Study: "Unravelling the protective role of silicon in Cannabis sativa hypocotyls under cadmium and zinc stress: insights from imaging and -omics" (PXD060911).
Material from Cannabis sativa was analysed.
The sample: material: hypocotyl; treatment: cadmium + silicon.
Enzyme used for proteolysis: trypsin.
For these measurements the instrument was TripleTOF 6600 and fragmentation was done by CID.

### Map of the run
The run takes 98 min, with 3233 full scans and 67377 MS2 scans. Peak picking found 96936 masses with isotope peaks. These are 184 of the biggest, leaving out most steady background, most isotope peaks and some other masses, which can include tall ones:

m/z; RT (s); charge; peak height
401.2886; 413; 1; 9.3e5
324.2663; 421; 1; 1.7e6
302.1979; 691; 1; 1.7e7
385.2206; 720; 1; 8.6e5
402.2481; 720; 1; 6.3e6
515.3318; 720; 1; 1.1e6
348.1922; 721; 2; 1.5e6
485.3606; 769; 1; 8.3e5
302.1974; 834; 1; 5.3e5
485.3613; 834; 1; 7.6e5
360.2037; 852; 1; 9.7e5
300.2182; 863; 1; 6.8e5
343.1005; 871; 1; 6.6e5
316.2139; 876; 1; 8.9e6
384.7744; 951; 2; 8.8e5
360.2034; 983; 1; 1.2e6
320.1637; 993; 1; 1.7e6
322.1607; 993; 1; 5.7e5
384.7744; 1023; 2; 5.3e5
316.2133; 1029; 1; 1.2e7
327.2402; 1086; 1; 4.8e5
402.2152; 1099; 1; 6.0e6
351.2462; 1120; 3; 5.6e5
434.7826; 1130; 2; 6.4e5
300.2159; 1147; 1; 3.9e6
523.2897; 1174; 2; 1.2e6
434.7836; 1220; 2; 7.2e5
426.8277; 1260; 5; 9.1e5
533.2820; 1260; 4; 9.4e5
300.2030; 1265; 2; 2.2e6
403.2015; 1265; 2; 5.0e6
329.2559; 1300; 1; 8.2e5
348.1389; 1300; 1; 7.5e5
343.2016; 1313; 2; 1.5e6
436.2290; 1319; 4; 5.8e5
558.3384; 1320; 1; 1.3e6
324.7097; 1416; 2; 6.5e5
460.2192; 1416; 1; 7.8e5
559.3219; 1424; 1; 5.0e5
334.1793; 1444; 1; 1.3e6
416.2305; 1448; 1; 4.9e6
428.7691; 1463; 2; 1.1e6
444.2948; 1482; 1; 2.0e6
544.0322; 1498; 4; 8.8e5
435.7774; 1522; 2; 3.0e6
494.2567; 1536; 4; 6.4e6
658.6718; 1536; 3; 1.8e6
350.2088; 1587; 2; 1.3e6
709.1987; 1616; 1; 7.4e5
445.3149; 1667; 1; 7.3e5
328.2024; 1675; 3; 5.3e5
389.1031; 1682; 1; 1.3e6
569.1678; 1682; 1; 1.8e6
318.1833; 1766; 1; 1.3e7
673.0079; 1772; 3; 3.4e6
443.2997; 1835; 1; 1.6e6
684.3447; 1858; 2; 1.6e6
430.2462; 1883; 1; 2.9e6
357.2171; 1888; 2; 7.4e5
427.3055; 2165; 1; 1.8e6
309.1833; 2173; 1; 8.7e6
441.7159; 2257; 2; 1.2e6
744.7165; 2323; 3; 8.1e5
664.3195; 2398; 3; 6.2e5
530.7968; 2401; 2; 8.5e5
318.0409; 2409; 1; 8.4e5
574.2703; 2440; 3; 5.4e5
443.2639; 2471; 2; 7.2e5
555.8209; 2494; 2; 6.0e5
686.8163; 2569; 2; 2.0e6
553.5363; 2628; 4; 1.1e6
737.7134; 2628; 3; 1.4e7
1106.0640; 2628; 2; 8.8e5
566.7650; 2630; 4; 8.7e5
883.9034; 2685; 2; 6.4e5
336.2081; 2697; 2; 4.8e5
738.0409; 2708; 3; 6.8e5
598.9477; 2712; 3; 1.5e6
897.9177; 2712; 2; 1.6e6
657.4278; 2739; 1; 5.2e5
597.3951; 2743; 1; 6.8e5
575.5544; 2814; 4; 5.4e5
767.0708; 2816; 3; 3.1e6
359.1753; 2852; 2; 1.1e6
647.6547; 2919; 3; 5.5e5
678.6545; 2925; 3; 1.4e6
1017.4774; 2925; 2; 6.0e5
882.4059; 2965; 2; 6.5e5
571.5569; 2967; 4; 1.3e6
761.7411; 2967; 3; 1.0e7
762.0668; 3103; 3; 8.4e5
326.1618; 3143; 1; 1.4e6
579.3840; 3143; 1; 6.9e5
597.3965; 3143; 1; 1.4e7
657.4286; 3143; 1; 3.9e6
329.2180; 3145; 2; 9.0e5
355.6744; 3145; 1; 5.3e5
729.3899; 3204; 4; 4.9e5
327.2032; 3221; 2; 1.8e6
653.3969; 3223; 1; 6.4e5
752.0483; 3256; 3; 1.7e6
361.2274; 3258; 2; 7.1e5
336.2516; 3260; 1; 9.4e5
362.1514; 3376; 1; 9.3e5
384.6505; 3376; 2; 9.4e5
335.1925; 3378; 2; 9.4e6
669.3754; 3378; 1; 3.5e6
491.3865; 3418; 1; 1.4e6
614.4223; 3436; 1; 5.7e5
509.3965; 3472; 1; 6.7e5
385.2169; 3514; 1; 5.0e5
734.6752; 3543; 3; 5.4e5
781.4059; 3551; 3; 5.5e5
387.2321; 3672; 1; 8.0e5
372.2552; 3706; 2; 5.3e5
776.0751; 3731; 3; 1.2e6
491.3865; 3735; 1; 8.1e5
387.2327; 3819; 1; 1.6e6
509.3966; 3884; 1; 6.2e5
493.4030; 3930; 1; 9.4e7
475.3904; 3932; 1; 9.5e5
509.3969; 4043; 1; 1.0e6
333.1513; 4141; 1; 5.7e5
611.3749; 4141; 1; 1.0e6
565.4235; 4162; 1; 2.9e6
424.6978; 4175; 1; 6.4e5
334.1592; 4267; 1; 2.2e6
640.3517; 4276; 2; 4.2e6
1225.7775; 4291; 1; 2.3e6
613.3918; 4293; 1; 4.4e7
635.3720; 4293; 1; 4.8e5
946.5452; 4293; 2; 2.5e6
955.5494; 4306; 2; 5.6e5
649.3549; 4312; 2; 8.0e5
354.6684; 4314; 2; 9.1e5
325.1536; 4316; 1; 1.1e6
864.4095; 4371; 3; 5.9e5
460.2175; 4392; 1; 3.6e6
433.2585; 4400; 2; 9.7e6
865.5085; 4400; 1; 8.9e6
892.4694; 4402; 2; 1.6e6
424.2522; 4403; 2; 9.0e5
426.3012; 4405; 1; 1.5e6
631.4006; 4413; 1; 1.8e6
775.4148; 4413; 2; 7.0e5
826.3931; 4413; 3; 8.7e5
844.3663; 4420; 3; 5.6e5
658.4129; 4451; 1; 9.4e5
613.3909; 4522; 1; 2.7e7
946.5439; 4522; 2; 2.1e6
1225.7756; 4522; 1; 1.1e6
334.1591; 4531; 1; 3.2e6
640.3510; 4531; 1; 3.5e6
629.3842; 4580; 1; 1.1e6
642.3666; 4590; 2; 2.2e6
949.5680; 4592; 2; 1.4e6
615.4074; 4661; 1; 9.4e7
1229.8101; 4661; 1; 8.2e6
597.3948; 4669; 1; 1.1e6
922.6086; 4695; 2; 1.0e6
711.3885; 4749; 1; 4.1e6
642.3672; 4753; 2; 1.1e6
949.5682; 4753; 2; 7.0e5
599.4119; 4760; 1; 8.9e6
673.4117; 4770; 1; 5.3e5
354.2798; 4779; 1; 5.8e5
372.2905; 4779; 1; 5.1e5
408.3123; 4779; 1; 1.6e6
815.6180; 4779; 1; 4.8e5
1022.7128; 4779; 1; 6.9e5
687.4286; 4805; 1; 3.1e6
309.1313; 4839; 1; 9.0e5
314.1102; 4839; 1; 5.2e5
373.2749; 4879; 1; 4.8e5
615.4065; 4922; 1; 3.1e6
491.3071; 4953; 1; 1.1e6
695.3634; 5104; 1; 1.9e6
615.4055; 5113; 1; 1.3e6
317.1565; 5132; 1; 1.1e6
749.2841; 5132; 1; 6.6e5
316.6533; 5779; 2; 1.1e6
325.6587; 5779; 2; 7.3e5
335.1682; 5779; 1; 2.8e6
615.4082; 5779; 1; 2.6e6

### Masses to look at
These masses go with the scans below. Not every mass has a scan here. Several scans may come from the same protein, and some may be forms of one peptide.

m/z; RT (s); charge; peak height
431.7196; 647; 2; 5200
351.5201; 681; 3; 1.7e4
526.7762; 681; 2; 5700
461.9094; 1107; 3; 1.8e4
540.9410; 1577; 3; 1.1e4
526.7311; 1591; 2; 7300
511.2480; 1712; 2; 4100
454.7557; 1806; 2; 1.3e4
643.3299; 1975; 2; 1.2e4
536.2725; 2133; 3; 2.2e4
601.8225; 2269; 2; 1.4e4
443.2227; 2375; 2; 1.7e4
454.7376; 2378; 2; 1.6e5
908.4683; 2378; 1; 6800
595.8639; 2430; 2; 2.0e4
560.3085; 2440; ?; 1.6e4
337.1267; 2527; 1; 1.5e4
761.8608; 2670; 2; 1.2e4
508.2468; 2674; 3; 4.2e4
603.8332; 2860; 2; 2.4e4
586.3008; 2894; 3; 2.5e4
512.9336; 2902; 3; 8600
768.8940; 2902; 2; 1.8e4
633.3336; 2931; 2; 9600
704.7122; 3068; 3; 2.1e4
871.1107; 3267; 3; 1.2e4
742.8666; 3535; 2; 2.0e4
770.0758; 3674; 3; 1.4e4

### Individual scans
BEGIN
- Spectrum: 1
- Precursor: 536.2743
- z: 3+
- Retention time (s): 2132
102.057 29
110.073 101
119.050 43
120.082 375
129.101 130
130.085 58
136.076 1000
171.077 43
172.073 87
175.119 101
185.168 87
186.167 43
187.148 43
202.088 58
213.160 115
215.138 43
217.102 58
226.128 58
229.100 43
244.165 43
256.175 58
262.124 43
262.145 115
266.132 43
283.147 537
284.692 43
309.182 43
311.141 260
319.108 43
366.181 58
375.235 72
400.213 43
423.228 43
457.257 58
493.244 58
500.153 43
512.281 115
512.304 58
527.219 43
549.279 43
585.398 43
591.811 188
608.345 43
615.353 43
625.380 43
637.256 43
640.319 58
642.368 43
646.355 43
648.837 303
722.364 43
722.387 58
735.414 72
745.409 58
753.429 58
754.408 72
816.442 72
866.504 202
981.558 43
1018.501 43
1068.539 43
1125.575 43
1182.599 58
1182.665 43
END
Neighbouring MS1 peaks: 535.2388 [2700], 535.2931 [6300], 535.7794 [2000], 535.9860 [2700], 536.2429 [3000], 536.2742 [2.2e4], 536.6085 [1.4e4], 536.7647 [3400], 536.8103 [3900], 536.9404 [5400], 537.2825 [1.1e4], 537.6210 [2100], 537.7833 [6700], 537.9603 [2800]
Peak assignments: 262.145 y2 | 512.281 y4 | 753.429 y6 | 866.504 y7 | 1125.575 y10 | 1182.599 y11 | 591.811 y11(2+) | 648.837 y12(2+) | 722.364 y13(2+) | 311.141 b2 | 129.101 y1-H2O | 130.085 y1-NH3 | 608.345 y5-NH3 | 735.414 y6-H2O | 640.319 y12-NH3(2+) | 283.147 a2 | 172.073 internal NG | 366.181 internal HLD | 110.073 Imm-H | 120.082 Imm-F | 136.076 Imm-Y
Possible peptides: {"YFNGGSDIQLHLDK": 0.95}
Protein: Xyloglucan endotransglucosylase/hydrolase (LOC115712815, A0A803PC13)

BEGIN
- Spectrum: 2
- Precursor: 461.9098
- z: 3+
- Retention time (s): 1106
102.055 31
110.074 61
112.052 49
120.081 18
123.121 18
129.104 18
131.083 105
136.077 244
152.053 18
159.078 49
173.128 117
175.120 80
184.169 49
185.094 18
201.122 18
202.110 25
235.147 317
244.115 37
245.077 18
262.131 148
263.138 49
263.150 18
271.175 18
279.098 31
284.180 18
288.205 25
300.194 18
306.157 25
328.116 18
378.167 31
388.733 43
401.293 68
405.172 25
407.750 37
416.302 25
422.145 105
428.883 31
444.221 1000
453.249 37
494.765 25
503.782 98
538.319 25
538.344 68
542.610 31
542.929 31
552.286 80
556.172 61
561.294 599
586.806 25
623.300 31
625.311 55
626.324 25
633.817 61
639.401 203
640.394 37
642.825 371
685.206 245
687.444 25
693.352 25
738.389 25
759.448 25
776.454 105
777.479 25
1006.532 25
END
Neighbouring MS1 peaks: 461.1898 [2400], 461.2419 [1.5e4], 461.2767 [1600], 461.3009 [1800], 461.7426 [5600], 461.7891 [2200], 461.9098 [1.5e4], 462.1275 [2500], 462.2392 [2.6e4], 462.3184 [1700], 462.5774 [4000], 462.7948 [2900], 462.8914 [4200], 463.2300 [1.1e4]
Peak assignments: 175.120 y1 | 288.205 y2 | 401.293 y3 | 538.344 y4 | 639.401 y5 | 776.454 y6 | 388.733 y6(2+) | 453.249 y7(2+) | 1006.532 y8 | 503.782 y8(2+) | 561.294 y9(2+) | 642.825 y10(2+) | 428.883 y10(3+) | 263.138 b2 | 378.167 b3 | 271.175 y2-NH3 | 494.765 y8-H2O(2+) | 552.286 y9-H2O(2+) | 633.817 y10-H2O(2+) | 235.147 a2 | 279.098 internal YD | 102.055 Imm-E | 110.074 Imm-H | 136.077 Imm-Y
Possible peptides: {"VYDTEHTHILR": 0.99}
Protein: Sucrose synthase (F8388_002413, A0A7J6GJ42)

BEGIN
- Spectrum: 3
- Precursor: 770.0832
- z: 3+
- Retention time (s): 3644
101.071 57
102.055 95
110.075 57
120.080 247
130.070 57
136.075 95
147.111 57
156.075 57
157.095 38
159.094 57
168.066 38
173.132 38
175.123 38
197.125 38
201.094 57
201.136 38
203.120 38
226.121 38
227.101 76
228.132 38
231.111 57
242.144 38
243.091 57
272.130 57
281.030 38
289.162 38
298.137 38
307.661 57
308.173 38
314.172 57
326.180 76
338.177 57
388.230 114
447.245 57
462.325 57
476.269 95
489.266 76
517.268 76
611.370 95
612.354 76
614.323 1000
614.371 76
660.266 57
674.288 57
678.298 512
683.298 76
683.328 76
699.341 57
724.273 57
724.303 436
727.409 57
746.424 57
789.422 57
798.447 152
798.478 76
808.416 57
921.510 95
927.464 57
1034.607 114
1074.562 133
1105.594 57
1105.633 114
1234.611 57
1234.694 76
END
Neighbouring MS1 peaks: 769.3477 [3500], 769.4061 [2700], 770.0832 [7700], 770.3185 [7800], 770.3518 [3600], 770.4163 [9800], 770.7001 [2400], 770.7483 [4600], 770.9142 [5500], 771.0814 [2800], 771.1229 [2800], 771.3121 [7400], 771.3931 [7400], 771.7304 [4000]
Peak assignments: 289.162 y2 | 388.230 y3 | 517.268 y4 | 614.323 y5 | 307.661 y5(2+) | 727.409 y6 | 798.447 y7 | 1074.562 y9 | 808.416 b7 | 921.510 b8 | 1105.633 b10 | 314.172 internal IAE | 101.071 Imm-Q | 102.055 Imm-E | 120.080 Imm-F
Possible peptides: {"GFLQPHQIIAEFEAIPEVNR": 0.99}
Protein: Sucrose synthase (F8388_002413, A0A7J6GJ42)

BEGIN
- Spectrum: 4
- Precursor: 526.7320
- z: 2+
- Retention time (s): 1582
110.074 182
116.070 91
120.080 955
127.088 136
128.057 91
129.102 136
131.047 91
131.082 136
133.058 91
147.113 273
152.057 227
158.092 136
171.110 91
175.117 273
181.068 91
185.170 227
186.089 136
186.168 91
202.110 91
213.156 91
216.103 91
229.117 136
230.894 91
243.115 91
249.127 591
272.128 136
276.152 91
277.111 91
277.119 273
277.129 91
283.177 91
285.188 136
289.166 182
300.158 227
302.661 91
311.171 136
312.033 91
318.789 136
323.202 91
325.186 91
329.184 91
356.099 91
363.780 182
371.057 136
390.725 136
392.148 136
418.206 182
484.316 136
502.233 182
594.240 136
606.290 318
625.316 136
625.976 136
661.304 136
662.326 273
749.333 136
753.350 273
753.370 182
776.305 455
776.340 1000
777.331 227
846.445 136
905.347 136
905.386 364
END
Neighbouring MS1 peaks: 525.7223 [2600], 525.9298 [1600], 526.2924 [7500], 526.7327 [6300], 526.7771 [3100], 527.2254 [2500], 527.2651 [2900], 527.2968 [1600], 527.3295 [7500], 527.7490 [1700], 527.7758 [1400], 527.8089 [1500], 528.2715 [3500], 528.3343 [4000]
Peak assignments: 175.117 y1 | 289.166 y2 | 418.206 y3 | 661.304 y5 | 776.340 y6 | 905.386 y7 | 277.119 b2 | 392.148 b3 | 158.092 y1-NH3 | 249.127 a2 | 120.080 Imm-F
Possible peptides: {"FEDGWENR": 0.99}
Protein: Calreticulin (F8388_009913, A0A7J6HB83)

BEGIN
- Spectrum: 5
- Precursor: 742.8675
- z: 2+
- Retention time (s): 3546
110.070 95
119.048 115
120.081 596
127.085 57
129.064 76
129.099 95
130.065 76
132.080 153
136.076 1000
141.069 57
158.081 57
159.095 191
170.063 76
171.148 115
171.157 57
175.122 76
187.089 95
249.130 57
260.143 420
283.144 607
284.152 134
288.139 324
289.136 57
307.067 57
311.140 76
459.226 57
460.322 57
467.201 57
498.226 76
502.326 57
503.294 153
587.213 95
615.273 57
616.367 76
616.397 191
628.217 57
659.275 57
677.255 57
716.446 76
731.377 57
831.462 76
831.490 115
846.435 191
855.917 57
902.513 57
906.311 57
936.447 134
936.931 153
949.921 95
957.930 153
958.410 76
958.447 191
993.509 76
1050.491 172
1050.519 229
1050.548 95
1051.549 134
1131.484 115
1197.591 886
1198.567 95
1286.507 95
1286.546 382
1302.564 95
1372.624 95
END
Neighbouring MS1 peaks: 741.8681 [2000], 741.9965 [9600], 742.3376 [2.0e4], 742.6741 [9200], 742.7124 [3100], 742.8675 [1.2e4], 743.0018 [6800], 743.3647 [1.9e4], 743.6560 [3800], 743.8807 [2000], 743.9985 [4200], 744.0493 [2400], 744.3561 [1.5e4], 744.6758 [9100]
Peak assignments: 175.122 y1 | 503.294 y4 | 616.367 y5 | 846.435 y7 | 993.509 y8 | 1050.519 y9 | 1197.591 y10 | 288.139 b2 | 260.143 a2 | 120.081 Imm-F
Possible peptides: {"TWFGFDDIQSIR": 0.99}
Protein: GH18 domain-containing protein (G4B88_020132, A0A7J6EJC6)

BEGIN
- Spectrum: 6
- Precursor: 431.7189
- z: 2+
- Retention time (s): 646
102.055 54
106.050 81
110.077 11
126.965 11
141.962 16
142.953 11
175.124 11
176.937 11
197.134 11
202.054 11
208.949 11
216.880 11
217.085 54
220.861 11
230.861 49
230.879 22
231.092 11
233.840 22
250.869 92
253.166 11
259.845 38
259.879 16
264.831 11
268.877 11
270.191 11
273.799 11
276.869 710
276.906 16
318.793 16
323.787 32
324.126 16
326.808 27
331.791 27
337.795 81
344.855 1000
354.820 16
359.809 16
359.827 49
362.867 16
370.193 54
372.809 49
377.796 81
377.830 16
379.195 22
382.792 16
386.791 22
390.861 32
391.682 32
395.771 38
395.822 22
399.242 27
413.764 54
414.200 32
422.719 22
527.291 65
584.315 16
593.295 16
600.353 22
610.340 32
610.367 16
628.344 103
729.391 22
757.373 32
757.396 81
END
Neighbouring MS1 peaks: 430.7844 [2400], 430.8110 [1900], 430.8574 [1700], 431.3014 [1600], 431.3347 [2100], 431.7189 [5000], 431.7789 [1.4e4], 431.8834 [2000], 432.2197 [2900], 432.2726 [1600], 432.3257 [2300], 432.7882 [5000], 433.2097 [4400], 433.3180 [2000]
Peak assignments: 106.050 y1 | 270.191 b2 | 399.242 b3 | 527.291 b4 | 628.344 b5 | 757.373 b6 | 379.195 b6(2+) | 217.085 y2-H2O | 253.166 b2-NH3 | 610.340 b5-H2O | 370.193 b6-H2O(2+) | 729.391 a6 | 422.719 parent-H2O(2+) | 102.055 Imm-E
Possible peptides: {"LREQTES": 0.90}
Protein: 60S ribosomal protein L37a (G4B88_030933, A0A7J6E8X4)

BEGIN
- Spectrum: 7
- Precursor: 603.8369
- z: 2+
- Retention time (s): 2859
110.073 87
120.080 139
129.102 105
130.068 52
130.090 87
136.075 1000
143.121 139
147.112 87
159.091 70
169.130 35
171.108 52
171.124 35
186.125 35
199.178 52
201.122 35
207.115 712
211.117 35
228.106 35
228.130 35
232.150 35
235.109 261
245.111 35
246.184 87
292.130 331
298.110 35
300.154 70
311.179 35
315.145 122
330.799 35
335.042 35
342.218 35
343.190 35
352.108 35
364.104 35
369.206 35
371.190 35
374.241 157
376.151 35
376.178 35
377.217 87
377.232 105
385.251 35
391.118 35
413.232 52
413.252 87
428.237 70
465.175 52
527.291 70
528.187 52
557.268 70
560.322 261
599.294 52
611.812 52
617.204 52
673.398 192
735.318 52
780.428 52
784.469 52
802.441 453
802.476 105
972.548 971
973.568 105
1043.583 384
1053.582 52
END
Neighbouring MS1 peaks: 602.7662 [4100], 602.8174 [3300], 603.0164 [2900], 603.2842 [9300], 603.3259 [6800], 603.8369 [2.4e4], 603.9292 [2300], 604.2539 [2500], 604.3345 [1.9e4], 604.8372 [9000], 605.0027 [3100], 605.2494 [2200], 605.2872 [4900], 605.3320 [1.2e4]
Peak assignments: 147.112 y1 | 246.184 y2 | 374.241 y3 | 560.322 y4 | 673.398 y5 | 802.441 y6 | 972.548 y8 | 1043.583 y9 | 235.109 b2 | 292.130 b3 | 129.102 y1-H2O | 207.115 a2 | 300.154 internal GIE | 315.145 internal WQ | 371.190 internal AGIE | 557.268 internal ELWQ | 136.075 Imm-Y | 159.091 Imm-W
Possible peptides: {"YAGIELWQVK": 0.99}
Protein: Calreticulin (F8388_009913, A0A7J6HB83)

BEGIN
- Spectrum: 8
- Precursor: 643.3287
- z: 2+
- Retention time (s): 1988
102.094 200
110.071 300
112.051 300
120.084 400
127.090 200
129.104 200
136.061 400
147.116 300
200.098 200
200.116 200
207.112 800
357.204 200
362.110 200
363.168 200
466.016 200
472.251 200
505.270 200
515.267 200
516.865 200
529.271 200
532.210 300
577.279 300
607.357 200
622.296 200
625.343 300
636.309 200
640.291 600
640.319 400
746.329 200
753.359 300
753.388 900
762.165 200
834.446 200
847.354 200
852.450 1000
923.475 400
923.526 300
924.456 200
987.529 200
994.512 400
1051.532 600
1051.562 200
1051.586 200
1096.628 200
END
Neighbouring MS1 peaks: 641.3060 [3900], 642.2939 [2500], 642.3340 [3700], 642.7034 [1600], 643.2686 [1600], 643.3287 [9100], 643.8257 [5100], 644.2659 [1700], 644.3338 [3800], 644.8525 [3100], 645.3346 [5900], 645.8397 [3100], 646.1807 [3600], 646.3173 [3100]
Peak assignments: 640.291 y5 | 753.388 y6 | 852.450 y7 | 994.512 y9 | 1051.532 y10 | 363.168 b4 | 923.475 b9 | 129.104 y1-H2O | 834.446 y7-H2O | 515.267 b6-H2O | 207.112 a2
Possible peptides: {"SFGAAVIYNSEK": 0.99}
Protein: Uncharacterized protein (G4B88_005264, A0A7J6HB53)

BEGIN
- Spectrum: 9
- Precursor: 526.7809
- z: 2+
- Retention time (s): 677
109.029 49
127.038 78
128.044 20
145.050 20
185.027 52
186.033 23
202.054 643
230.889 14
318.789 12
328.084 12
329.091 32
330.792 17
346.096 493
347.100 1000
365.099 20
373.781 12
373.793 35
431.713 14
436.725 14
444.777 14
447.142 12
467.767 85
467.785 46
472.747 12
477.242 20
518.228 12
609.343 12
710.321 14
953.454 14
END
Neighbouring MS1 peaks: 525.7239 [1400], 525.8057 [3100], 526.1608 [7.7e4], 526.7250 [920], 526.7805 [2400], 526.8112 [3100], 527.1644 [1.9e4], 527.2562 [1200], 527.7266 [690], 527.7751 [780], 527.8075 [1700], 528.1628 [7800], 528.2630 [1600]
Peak assignments: 609.343 y5 | 953.454 y8 | 477.242 y8(2+) | 710.321 b6
Possible peptides: {"VSEQHEPVK": 0.90}
Protein: Dehydrin (G4B88_023882, A0A7J6F740)

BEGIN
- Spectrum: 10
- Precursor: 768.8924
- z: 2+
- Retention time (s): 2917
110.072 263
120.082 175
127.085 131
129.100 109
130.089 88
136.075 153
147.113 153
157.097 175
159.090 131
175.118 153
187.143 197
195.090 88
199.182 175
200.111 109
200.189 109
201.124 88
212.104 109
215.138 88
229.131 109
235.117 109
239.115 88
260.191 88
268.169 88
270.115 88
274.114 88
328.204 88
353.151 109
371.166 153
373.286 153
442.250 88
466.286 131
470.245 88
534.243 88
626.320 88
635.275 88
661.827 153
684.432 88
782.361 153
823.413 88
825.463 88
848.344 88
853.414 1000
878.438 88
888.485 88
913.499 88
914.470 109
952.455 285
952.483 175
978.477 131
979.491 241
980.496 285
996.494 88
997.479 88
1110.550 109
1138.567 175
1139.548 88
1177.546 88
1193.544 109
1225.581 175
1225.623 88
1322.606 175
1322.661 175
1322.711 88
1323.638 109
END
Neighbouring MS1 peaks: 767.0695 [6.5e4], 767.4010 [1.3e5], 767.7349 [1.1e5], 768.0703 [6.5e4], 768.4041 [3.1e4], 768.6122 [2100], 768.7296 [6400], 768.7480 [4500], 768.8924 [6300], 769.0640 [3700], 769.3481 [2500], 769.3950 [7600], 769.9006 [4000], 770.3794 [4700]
Peak assignments: 175.118 y1 | 534.243 y4 | 782.361 y6 | 853.414 y7 | 952.483 y8 | 1138.567 y9 | 1225.581 y10 | 1322.661 y11 | 661.827 y11(2+) | 215.138 b2 | 187.143 a2 | 120.082 Imm-F | 159.090 Imm-W
Possible peptides: {"ITPSWVAFTETER": 0.99}
Protein: Uncharacterized protein (LOC115717050, A0A803PP16)

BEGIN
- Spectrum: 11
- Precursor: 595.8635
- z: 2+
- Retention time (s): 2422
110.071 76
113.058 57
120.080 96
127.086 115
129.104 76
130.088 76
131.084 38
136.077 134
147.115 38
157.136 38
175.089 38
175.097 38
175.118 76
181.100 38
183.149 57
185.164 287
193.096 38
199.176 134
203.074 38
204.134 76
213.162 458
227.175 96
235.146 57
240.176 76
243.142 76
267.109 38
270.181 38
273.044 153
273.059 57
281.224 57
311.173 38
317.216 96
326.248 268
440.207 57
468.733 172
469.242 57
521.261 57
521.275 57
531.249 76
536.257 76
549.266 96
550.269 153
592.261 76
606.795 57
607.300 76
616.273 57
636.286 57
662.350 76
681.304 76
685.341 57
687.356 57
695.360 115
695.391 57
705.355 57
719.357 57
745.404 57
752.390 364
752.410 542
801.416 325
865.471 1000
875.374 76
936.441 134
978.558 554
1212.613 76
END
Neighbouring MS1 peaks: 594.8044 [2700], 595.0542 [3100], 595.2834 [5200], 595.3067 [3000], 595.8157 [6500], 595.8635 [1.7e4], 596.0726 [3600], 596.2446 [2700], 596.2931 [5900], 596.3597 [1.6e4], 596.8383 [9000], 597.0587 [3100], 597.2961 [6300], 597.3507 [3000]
Peak assignments: 147.115 y1 | 204.134 y2 | 317.216 y3 | 695.360 y7 | 752.390 y8 | 865.471 y9 | 978.558 y10 | 213.162 b2 | 326.248 b3 | 130.088 y1-NH3 | 185.164 a2 | 227.175 internal LI | 136.077 Imm-Y
Possible peptides: {"VLIIGGTGYIGK": 0.99}
Protein: NmrA-like domain-containing protein (F8388_001305, A0A7J6DVI5)

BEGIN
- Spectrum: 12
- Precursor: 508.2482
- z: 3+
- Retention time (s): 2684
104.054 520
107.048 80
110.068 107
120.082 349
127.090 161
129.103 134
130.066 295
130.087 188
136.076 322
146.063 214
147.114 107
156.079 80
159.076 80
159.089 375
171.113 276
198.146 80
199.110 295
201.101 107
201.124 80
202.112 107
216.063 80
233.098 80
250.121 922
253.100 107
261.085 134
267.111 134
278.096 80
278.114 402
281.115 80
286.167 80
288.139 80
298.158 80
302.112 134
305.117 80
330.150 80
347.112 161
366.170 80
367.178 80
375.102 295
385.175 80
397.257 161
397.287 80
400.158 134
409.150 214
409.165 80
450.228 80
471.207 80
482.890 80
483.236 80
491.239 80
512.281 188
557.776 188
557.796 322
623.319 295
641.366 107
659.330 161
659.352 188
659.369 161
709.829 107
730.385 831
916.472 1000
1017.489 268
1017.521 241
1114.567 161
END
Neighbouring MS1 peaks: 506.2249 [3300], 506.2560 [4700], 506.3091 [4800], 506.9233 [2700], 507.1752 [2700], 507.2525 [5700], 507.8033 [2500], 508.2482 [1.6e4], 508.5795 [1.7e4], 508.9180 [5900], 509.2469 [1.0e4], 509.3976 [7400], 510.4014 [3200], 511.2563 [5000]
Peak assignments: 147.114 y1 | 397.257 y3 | 512.281 y4 | 659.352 y5 | 730.385 y6 | 916.472 y7 | 1017.521 y8 | 1114.567 y9 | 557.796 y9(2+) | 623.319 y10(2+) | 278.114 b2 | 409.150 b3 | 129.103 y1-H2O | 130.087 y1-NH3 | 450.228 y7-NH3(2+) | 261.085 b2-NH3 | 250.121 a2 | 171.113 internal PT-CO | 199.110 internal PT | 330.150 internal MPT | 104.054 Imm-M | 120.082 Imm-F | 136.076 Imm-Y | 159.089 Imm-W
Possible peptides: {"NYMPTWAFDHIK": 0.99}
Protein: Xyloglucan endotransglucosylase/hydrolase (LOC115712815, A0A803PC13)

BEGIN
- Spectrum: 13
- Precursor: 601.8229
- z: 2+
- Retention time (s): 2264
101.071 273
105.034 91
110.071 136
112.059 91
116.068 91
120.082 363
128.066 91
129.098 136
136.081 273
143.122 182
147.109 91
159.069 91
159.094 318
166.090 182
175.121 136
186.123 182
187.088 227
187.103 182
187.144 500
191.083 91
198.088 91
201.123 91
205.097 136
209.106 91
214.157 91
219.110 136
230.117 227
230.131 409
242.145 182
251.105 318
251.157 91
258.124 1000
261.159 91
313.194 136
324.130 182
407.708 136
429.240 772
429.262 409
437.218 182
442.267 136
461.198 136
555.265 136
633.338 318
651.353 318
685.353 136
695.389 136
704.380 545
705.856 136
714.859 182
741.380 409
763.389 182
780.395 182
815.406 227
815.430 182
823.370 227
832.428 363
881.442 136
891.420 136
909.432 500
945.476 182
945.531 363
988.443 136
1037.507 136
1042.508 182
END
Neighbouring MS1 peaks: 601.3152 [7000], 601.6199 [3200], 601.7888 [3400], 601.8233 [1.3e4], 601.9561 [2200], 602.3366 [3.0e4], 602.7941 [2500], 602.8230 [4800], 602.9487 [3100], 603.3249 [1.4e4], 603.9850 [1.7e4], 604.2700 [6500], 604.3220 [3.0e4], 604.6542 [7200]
Peak assignments: 261.159 y2 | 429.240 y4 | 633.338 y6 | 704.380 y7 | 832.428 y8 | 945.531 y9 | 258.124 b2 | 815.406 y8-NH3 | 230.131 a2 | 101.071 Imm-Q | 120.082 Imm-F | 159.094 Imm-W
Possible peptides: {"AWIQAGFPANK": 0.99}
Protein: GH18 domain-containing protein (G4B88_020132, A0A7J6EJC6)

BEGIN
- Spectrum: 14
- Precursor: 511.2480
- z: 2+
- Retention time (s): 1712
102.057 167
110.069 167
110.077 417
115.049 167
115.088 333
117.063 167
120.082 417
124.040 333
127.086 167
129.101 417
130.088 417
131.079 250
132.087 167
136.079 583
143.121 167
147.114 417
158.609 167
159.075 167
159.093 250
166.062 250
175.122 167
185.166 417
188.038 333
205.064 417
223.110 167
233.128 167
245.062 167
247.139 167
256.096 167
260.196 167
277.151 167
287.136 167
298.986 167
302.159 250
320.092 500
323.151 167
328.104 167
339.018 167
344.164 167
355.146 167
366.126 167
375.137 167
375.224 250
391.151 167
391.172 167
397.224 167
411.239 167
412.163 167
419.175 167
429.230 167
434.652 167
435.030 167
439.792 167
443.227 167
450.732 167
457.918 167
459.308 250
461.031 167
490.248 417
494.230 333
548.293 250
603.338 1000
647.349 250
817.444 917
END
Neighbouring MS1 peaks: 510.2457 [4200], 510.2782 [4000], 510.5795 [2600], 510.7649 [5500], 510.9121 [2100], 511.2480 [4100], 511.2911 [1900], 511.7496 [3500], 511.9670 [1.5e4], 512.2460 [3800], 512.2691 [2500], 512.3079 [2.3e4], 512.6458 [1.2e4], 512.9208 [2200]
Peak assignments: 147.114 y1 | 260.196 y2 | 375.224 y3 | 490.248 y4 | 603.338 y5 | 817.444 y7 | 205.064 b2 | 320.092 b3 | 129.101 y1-H2O | 130.088 y1-NH3 | 256.096 b3-CH4SO
Possible peptides: {"GM[+15.9949]DVIDDIK": 0.99}
Protein: Peroxidase (A0A803QJ77)

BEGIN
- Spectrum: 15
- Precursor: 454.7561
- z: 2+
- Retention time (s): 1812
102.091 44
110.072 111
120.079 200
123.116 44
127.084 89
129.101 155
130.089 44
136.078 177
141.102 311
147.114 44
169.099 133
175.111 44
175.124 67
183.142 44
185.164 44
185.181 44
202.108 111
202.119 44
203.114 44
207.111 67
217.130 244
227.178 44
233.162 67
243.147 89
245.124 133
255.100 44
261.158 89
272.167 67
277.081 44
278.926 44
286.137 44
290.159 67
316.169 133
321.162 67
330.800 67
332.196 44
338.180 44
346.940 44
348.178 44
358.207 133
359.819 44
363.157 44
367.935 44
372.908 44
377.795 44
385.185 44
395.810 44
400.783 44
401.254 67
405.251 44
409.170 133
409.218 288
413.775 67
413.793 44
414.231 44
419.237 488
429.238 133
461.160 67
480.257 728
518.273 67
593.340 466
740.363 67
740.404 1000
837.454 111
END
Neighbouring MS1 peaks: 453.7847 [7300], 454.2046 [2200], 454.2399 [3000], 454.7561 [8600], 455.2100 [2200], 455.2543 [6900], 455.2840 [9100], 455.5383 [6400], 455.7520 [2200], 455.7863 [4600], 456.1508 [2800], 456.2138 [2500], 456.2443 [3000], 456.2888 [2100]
Peak assignments: 338.180 y2 | 409.218 y3 | 480.257 y4 | 593.340 y5 | 740.404 y6 | 837.454 y7 | 419.237 y7(2+) | 169.099 b2 | 316.169 b3 | 321.162 y2-NH3 | 141.102 a2 | 261.158 internal FI | 332.196 internal FIA | 120.079 Imm-F | 136.078 Imm-Y
Possible peptides: {"APFIAAYR": 0.99}
Protein: Xyloglucan endotransglucosylase/hydrolase (LOC115712815, A0A803PC13)

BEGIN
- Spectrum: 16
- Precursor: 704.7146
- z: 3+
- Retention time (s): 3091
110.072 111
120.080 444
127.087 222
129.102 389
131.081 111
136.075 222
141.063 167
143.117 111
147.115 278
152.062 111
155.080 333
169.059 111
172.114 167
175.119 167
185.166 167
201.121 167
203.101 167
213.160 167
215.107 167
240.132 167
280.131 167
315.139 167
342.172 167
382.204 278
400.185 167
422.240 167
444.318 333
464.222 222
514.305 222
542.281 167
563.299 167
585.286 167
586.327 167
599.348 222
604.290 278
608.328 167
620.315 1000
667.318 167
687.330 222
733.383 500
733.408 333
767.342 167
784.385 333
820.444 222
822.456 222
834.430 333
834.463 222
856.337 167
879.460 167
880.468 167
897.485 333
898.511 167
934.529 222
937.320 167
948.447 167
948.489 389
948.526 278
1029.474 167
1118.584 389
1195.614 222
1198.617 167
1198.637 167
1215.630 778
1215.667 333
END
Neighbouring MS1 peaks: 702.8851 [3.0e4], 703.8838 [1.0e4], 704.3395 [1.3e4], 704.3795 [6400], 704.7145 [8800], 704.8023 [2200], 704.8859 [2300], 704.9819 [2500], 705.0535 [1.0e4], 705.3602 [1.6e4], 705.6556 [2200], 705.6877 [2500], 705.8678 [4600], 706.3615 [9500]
Peak assignments: 175.119 y1 | 464.222 y4 | 563.299 y5 | 620.315 y6 | 733.408 y7 | 834.463 y8 | 948.489 y9 | 1118.584 y11 | 1215.667 y12 | 608.328 y12(2+) | 201.121 b2 | 784.385 b8 | 897.485 b9 | 1198.617 y12-NH3 | 240.132 b3-H2O | 879.460 b9-H2O | 880.468 b9-NH3 | 382.204 internal NIPG
Possible peptides: {"VTGANVQNIPGLNTLGVSMAR": 0.99}
Protein: Germin-like protein (G4B88_029634, A0A7J6EXR1)

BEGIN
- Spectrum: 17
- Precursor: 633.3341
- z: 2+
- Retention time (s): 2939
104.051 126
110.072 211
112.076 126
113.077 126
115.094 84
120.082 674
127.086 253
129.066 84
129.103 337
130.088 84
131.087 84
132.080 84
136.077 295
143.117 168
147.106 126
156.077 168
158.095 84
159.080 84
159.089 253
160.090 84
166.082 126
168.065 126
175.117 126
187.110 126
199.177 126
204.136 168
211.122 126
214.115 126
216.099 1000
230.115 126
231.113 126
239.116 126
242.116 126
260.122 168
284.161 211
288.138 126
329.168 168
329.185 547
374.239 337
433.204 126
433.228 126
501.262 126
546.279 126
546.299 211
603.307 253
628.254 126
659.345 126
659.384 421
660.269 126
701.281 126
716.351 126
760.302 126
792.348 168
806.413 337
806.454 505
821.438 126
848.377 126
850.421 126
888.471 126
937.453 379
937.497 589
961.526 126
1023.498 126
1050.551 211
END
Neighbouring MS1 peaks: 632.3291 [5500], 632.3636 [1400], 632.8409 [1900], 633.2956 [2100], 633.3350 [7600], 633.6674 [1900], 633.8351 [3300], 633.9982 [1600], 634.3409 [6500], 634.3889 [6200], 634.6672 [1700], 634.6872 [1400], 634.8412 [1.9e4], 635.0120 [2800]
Peak assignments: 204.136 y2 | 374.239 y4 | 546.279 y6 | 659.384 y7 | 806.454 y8 | 937.497 y9 | 1050.551 y10 | 216.099 b2 | 329.185 b3 | 129.103 y1-H2O | 130.088 y1-NH3 | 187.110 y2-NH3 | 104.051 Imm-M | 120.082 Imm-F
Possible peptides: {"TNLMFLGDGIGK": 0.99}
Protein: Pectinesterase (G4B88_010707, A0A7J6F7E8)

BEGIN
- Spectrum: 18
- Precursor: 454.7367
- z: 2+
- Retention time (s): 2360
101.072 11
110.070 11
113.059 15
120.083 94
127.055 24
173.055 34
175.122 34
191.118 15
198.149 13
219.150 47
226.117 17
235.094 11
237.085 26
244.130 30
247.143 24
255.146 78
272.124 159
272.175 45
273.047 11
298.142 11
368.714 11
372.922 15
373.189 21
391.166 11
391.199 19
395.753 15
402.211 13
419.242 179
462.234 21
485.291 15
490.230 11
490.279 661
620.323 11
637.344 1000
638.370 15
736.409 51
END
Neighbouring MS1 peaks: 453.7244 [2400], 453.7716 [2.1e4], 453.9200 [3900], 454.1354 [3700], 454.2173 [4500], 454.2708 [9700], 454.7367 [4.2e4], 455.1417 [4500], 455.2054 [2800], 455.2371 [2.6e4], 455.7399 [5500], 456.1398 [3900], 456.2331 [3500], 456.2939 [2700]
Peak assignments: 175.122 y1 | 272.175 y2 | 419.242 y3 | 490.279 y4 | 637.344 y5 | 736.409 y6 | 368.714 y6(2+) | 173.055 b2 | 272.124 b3 | 490.230 b5 | 255.146 y2-NH3 | 402.211 y3-NH3 | 620.323 y5-NH3 | 244.130 a3 | 462.234 a5 | 219.150 internal VF-CO | 247.143 internal VF | 120.083 Imm-F
Possible peptides: {"GDVFAFPR": 0.99}
Protein: Germin-like protein (G4B88_029634, A0A7J6EXR1)

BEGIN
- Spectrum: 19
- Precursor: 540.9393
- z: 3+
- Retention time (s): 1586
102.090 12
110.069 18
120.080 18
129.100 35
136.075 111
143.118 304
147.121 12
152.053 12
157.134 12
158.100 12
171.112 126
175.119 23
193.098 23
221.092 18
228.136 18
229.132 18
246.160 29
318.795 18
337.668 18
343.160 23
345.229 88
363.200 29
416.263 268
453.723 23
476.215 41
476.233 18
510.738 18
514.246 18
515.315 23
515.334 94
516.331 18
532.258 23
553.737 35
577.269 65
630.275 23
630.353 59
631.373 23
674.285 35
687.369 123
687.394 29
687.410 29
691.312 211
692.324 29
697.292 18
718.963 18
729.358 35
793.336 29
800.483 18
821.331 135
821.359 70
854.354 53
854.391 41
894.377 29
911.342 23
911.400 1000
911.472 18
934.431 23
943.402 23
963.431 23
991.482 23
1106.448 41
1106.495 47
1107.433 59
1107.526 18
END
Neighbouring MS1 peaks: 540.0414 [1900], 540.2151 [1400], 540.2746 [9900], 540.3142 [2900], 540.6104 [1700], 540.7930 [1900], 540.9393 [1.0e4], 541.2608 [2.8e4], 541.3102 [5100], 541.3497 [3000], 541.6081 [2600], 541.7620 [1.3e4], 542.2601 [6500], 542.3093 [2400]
Peak assignments: 175.119 y1 | 246.160 y2 | 345.229 y3 | 416.263 y4 | 515.334 y5 | 630.353 y6 | 687.369 y7 | 729.358 y14(2+) | 221.092 b2 | 821.331 b7 | 934.431 b8 | 1106.495 b10 | 553.737 b10(2+) | 229.132 y2-NH3 | 674.285 b6-H2O | 630.275 b12-NH3(2+) | 193.098 a2 | 343.160 internal GDVA | 136.075 Imm-Y
Possible peptides: {"YGEREGELGDVAVAR": 0.99}
Protein: Purple acid phosphatase (G4B88_019144, A0A7J6HM49)

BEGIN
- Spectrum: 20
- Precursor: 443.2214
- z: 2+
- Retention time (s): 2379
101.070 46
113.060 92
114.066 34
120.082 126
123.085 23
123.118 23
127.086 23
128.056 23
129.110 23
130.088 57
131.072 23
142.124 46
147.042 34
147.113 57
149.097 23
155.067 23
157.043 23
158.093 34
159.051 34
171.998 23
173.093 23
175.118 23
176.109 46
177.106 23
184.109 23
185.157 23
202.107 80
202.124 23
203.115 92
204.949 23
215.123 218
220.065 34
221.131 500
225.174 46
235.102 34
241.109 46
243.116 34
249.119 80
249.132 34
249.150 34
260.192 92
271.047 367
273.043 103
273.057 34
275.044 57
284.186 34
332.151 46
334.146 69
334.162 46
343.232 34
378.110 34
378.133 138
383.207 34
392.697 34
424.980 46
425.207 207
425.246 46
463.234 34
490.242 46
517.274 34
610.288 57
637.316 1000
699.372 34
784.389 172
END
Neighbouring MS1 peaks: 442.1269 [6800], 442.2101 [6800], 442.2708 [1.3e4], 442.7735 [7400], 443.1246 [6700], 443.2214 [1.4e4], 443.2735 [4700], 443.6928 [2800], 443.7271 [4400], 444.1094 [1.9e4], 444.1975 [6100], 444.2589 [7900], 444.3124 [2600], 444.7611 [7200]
Peak assignments: 147.113 y1 | 260.192 y2 | 490.242 y4 | 637.316 y5 | 784.389 y6 | 392.697 y6(2+) | 249.119 b2 | 130.088 y1-NH3 | 221.131 a2 | 120.082 Imm-F
Possible peptides: {"TFFDDIK": 0.85}
Protein: Beta-fructofuranosidase (G4B88_022373, A0A7J6HY01)

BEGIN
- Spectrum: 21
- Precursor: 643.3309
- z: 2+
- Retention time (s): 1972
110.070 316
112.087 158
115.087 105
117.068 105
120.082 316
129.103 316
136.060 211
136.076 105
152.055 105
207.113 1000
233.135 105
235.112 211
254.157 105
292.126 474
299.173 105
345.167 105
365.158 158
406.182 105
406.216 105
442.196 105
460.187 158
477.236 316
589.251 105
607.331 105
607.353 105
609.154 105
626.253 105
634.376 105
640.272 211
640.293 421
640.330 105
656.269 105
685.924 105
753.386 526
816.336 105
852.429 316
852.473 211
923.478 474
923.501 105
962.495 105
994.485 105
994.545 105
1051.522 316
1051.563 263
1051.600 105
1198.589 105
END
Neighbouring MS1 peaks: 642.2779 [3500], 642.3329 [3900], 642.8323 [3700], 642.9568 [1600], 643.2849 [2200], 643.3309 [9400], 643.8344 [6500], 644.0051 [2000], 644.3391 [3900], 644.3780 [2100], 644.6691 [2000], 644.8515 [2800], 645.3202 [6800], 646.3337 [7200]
The same precursor as scan 8 and at about the same time. Shared peaks include that scan's b9, y5, y6 and y10.
Peak assignments: 477.236 y4 | 640.293 y5 | 753.386 y6 | 852.429 y7 | 1051.522 y10 | 1198.589 y11 | 235.112 b2 | 292.126 b3 | 923.478 b9 | 129.103 y1-H2O | 207.113 a2 | 299.173 internal GAAV | 120.082 Imm-F | 136.076 Imm-Y
Possible peptides: {"SFGAAVIYNSEK": 0.99}
Protein: Uncharacterized protein (G4B88_005264, A0A7J6HB53)

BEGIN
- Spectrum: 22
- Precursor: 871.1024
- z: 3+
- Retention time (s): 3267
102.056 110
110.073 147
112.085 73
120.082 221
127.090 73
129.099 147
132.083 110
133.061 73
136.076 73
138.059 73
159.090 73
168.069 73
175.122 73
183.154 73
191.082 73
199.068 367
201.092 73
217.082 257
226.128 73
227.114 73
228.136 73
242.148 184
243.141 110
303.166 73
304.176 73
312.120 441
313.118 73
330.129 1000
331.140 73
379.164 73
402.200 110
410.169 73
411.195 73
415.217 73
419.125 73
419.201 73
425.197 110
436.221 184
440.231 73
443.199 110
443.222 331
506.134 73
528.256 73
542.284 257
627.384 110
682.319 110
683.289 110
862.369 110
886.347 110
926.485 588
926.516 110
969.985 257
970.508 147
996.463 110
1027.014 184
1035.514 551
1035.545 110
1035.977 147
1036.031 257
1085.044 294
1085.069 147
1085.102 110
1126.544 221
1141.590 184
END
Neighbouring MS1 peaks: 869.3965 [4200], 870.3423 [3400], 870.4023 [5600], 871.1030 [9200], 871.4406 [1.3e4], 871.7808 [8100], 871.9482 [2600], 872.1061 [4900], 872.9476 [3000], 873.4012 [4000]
Peak assignments: 175.122 y1 | 926.485 y15(2+) | 969.985 y16(2+) | 1035.514 y17(2+) | 1085.044 y18(2+) | 1141.590 y19(2+) | 330.129 b3 | 443.222 b4 | 542.284 b5 | 304.176 y2-H2O | 419.201 y3-NH3 | 1126.544 y9-NH3 | 1027.014 y17-NH3(2+) | 312.120 b3-H2O | 425.197 b4-H2O | 415.217 a4 | 217.082 internal SE | 242.148 internal QL | 102.056 Imm-E | 110.073 Imm-H | 120.082 Imm-F
Possible peptides: {"[+42.0106]-ASELVMSPQLEQIHGEIRDNFR": 0.90}
Protein: t-SNARE coiled-coil homology domain-containing protein (LOC115724067, A0AB40EAQ6)

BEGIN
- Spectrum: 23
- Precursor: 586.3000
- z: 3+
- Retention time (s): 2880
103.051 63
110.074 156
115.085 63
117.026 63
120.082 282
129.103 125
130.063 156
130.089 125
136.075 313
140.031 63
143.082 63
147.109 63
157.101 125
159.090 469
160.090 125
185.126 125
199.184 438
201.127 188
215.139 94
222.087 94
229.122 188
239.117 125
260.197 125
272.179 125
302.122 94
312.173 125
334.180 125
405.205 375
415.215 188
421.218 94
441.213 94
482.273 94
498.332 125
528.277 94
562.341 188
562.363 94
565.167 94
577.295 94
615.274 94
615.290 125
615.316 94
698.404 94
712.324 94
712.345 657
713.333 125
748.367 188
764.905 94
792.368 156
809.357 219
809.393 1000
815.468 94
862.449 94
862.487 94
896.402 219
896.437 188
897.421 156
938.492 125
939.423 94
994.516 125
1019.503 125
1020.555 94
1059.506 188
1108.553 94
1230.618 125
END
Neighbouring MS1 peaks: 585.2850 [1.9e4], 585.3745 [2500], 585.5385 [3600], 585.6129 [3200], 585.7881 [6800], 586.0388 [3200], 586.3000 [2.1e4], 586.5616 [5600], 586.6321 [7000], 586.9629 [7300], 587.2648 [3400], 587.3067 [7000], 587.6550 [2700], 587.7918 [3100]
Peak assignments: 312.173 y2 | 441.213 y3 | 615.290 y5 | 712.345 y6 | 809.393 y7 | 405.205 y7(2+) | 896.437 y8 | 1059.506 y9 | 615.316 y11(2+) | 229.122 b2 | 528.277 b4 | 698.404 b6 | 792.368 y7-NH3 | 201.127 a2 | 334.180 internal GIY | 110.074 Imm-H | 136.075 Imm-Y | 159.090 Imm-W
Possible peptides: {"LDWLGIYSPPSSEHR": 0.99}
Protein: Purple acid phosphatase (G4B88_019144, A0A7J6HM49)

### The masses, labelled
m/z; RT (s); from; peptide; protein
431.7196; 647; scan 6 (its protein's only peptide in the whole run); LREQTES; 60S ribosomal protein L37a (A0A7J6E8X4) (rests on one peptide)
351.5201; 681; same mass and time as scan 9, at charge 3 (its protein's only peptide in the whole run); VSEQHEPVK; Dehydrin (A0A7J6F740) (rests on one peptide)
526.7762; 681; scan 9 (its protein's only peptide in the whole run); VSEQHEPVK; Dehydrin (A0A7J6F740) (rests on one peptide)
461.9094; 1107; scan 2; VYDTEHTHILR; Sucrose synthase (A0A7J6GJ42)
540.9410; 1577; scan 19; YGEREGELGDVAVAR; Purple acid phosphatase (A0A7J6HM49)
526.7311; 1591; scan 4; FEDGWENR; Calreticulin (A0A7J6HB83)
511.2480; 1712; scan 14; GM[+15.9949]DVIDDIK; Peroxidase (A0A803QJ77)
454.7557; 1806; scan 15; APFIAAYR; Xyloglucan endotransglucosylase/hydrolase (A0A803PC13)
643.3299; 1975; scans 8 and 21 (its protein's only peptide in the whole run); SFGAAVIYNSEK; Uncharacterized protein (A0A7J6HB53) (rests on one peptide)
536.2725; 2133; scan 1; YFNGGSDIQLHLDK; Xyloglucan endotransglucosylase/hydrolase (A0A803PC13)
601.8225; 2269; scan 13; AWIQAGFPANK; GH18 domain-containing protein (A0A7J6EJC6)
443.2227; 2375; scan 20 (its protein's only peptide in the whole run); TFFDDIK; Beta-fructofuranosidase (A0A7J6HY01) (rests on one peptide)
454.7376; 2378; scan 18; GDVFAFPR; Germin-like protein (A0A7J6EXR1)
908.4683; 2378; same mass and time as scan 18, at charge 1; GDVFAFPR; Germin-like protein (A0A7J6EXR1)
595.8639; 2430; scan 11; VLIIGGTGYIGK; NmrA-like domain-containing protein (A0A7J6DVI5)
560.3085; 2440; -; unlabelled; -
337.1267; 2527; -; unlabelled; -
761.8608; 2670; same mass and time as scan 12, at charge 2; NYMPTWAFDHIK; Xyloglucan endotransglucosylase/hydrolase (A0A803PC13)
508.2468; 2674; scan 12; NYMPTWAFDHIK; Xyloglucan endotransglucosylase/hydrolase (A0A803PC13)
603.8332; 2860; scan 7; YAGIELWQVK; Calreticulin (A0A7J6HB83)
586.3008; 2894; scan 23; LDWLGIYSPPSSEHR; Purple acid phosphatase (A0A7J6HM49)
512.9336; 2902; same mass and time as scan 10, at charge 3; ITPSWVAFTETER; Uncharacterized protein (A0A803PP16)
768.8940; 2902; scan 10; ITPSWVAFTETER; Uncharacterized protein (A0A803PP16)
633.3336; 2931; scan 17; TNLMFLGDGIGK; Pectinesterase (A0A7J6F7E8)
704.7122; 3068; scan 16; VTGANVQNIPGLNTLGVSMAR; Germin-like protein (A0A7J6EXR1)
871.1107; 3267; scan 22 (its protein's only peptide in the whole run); [+42.0106]-ASELVMSPQLEQIHGEIRDNFR; t-SNARE coiled-coil homology domain-containing protein (A0AB40EAQ6) (rests on one peptide)
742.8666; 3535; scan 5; TWFGFDDIQSIR; GH18 domain-containing protein (A0A7J6EJC6)
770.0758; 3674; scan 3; GFLQPHQIIAEFEAIPEVNR; Sucrose synthase (A0A7J6GJ42)

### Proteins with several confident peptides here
- Scans 1, 12 and 15: 3 peptides of Xyloglucan endotransglucosylase/hydrolase (LOC115712815, A0A803PC13). These scans cover residues 36-61 and 215-222 of its 294 residues.
- Scans 2 and 3: 2 peptides of Sucrose synthase (F8388_002413, A0A7J6GJ42). These scans cover residues 40-59 and 354-364 of its 806 residues.
- Scans 4 and 7: 2 peptides of Calreticulin (F8388_009913, A0A7J6HB83). These scans cover residues 33-40 and 320-329 of its 422 residues.
- Scans 5 and 13: 2 peptides of GH18 domain-containing protein (G4B88_020132, A0A7J6EJC6). These scans cover residues 243-253 and 322-333 of its 1797 residues.
- Scans 16 and 18: 2 peptides of Germin-like protein (G4B88_029634, A0A7J6EXR1). These scans cover residues 73-93 and 140-147 of its 215 residues.
- Scans 19 and 23: 2 peptides of Purple acid phosphatase (G4B88_019144, A0A7J6HM49). These scans cover residues 64-78 and 185-199 of its 672 residues.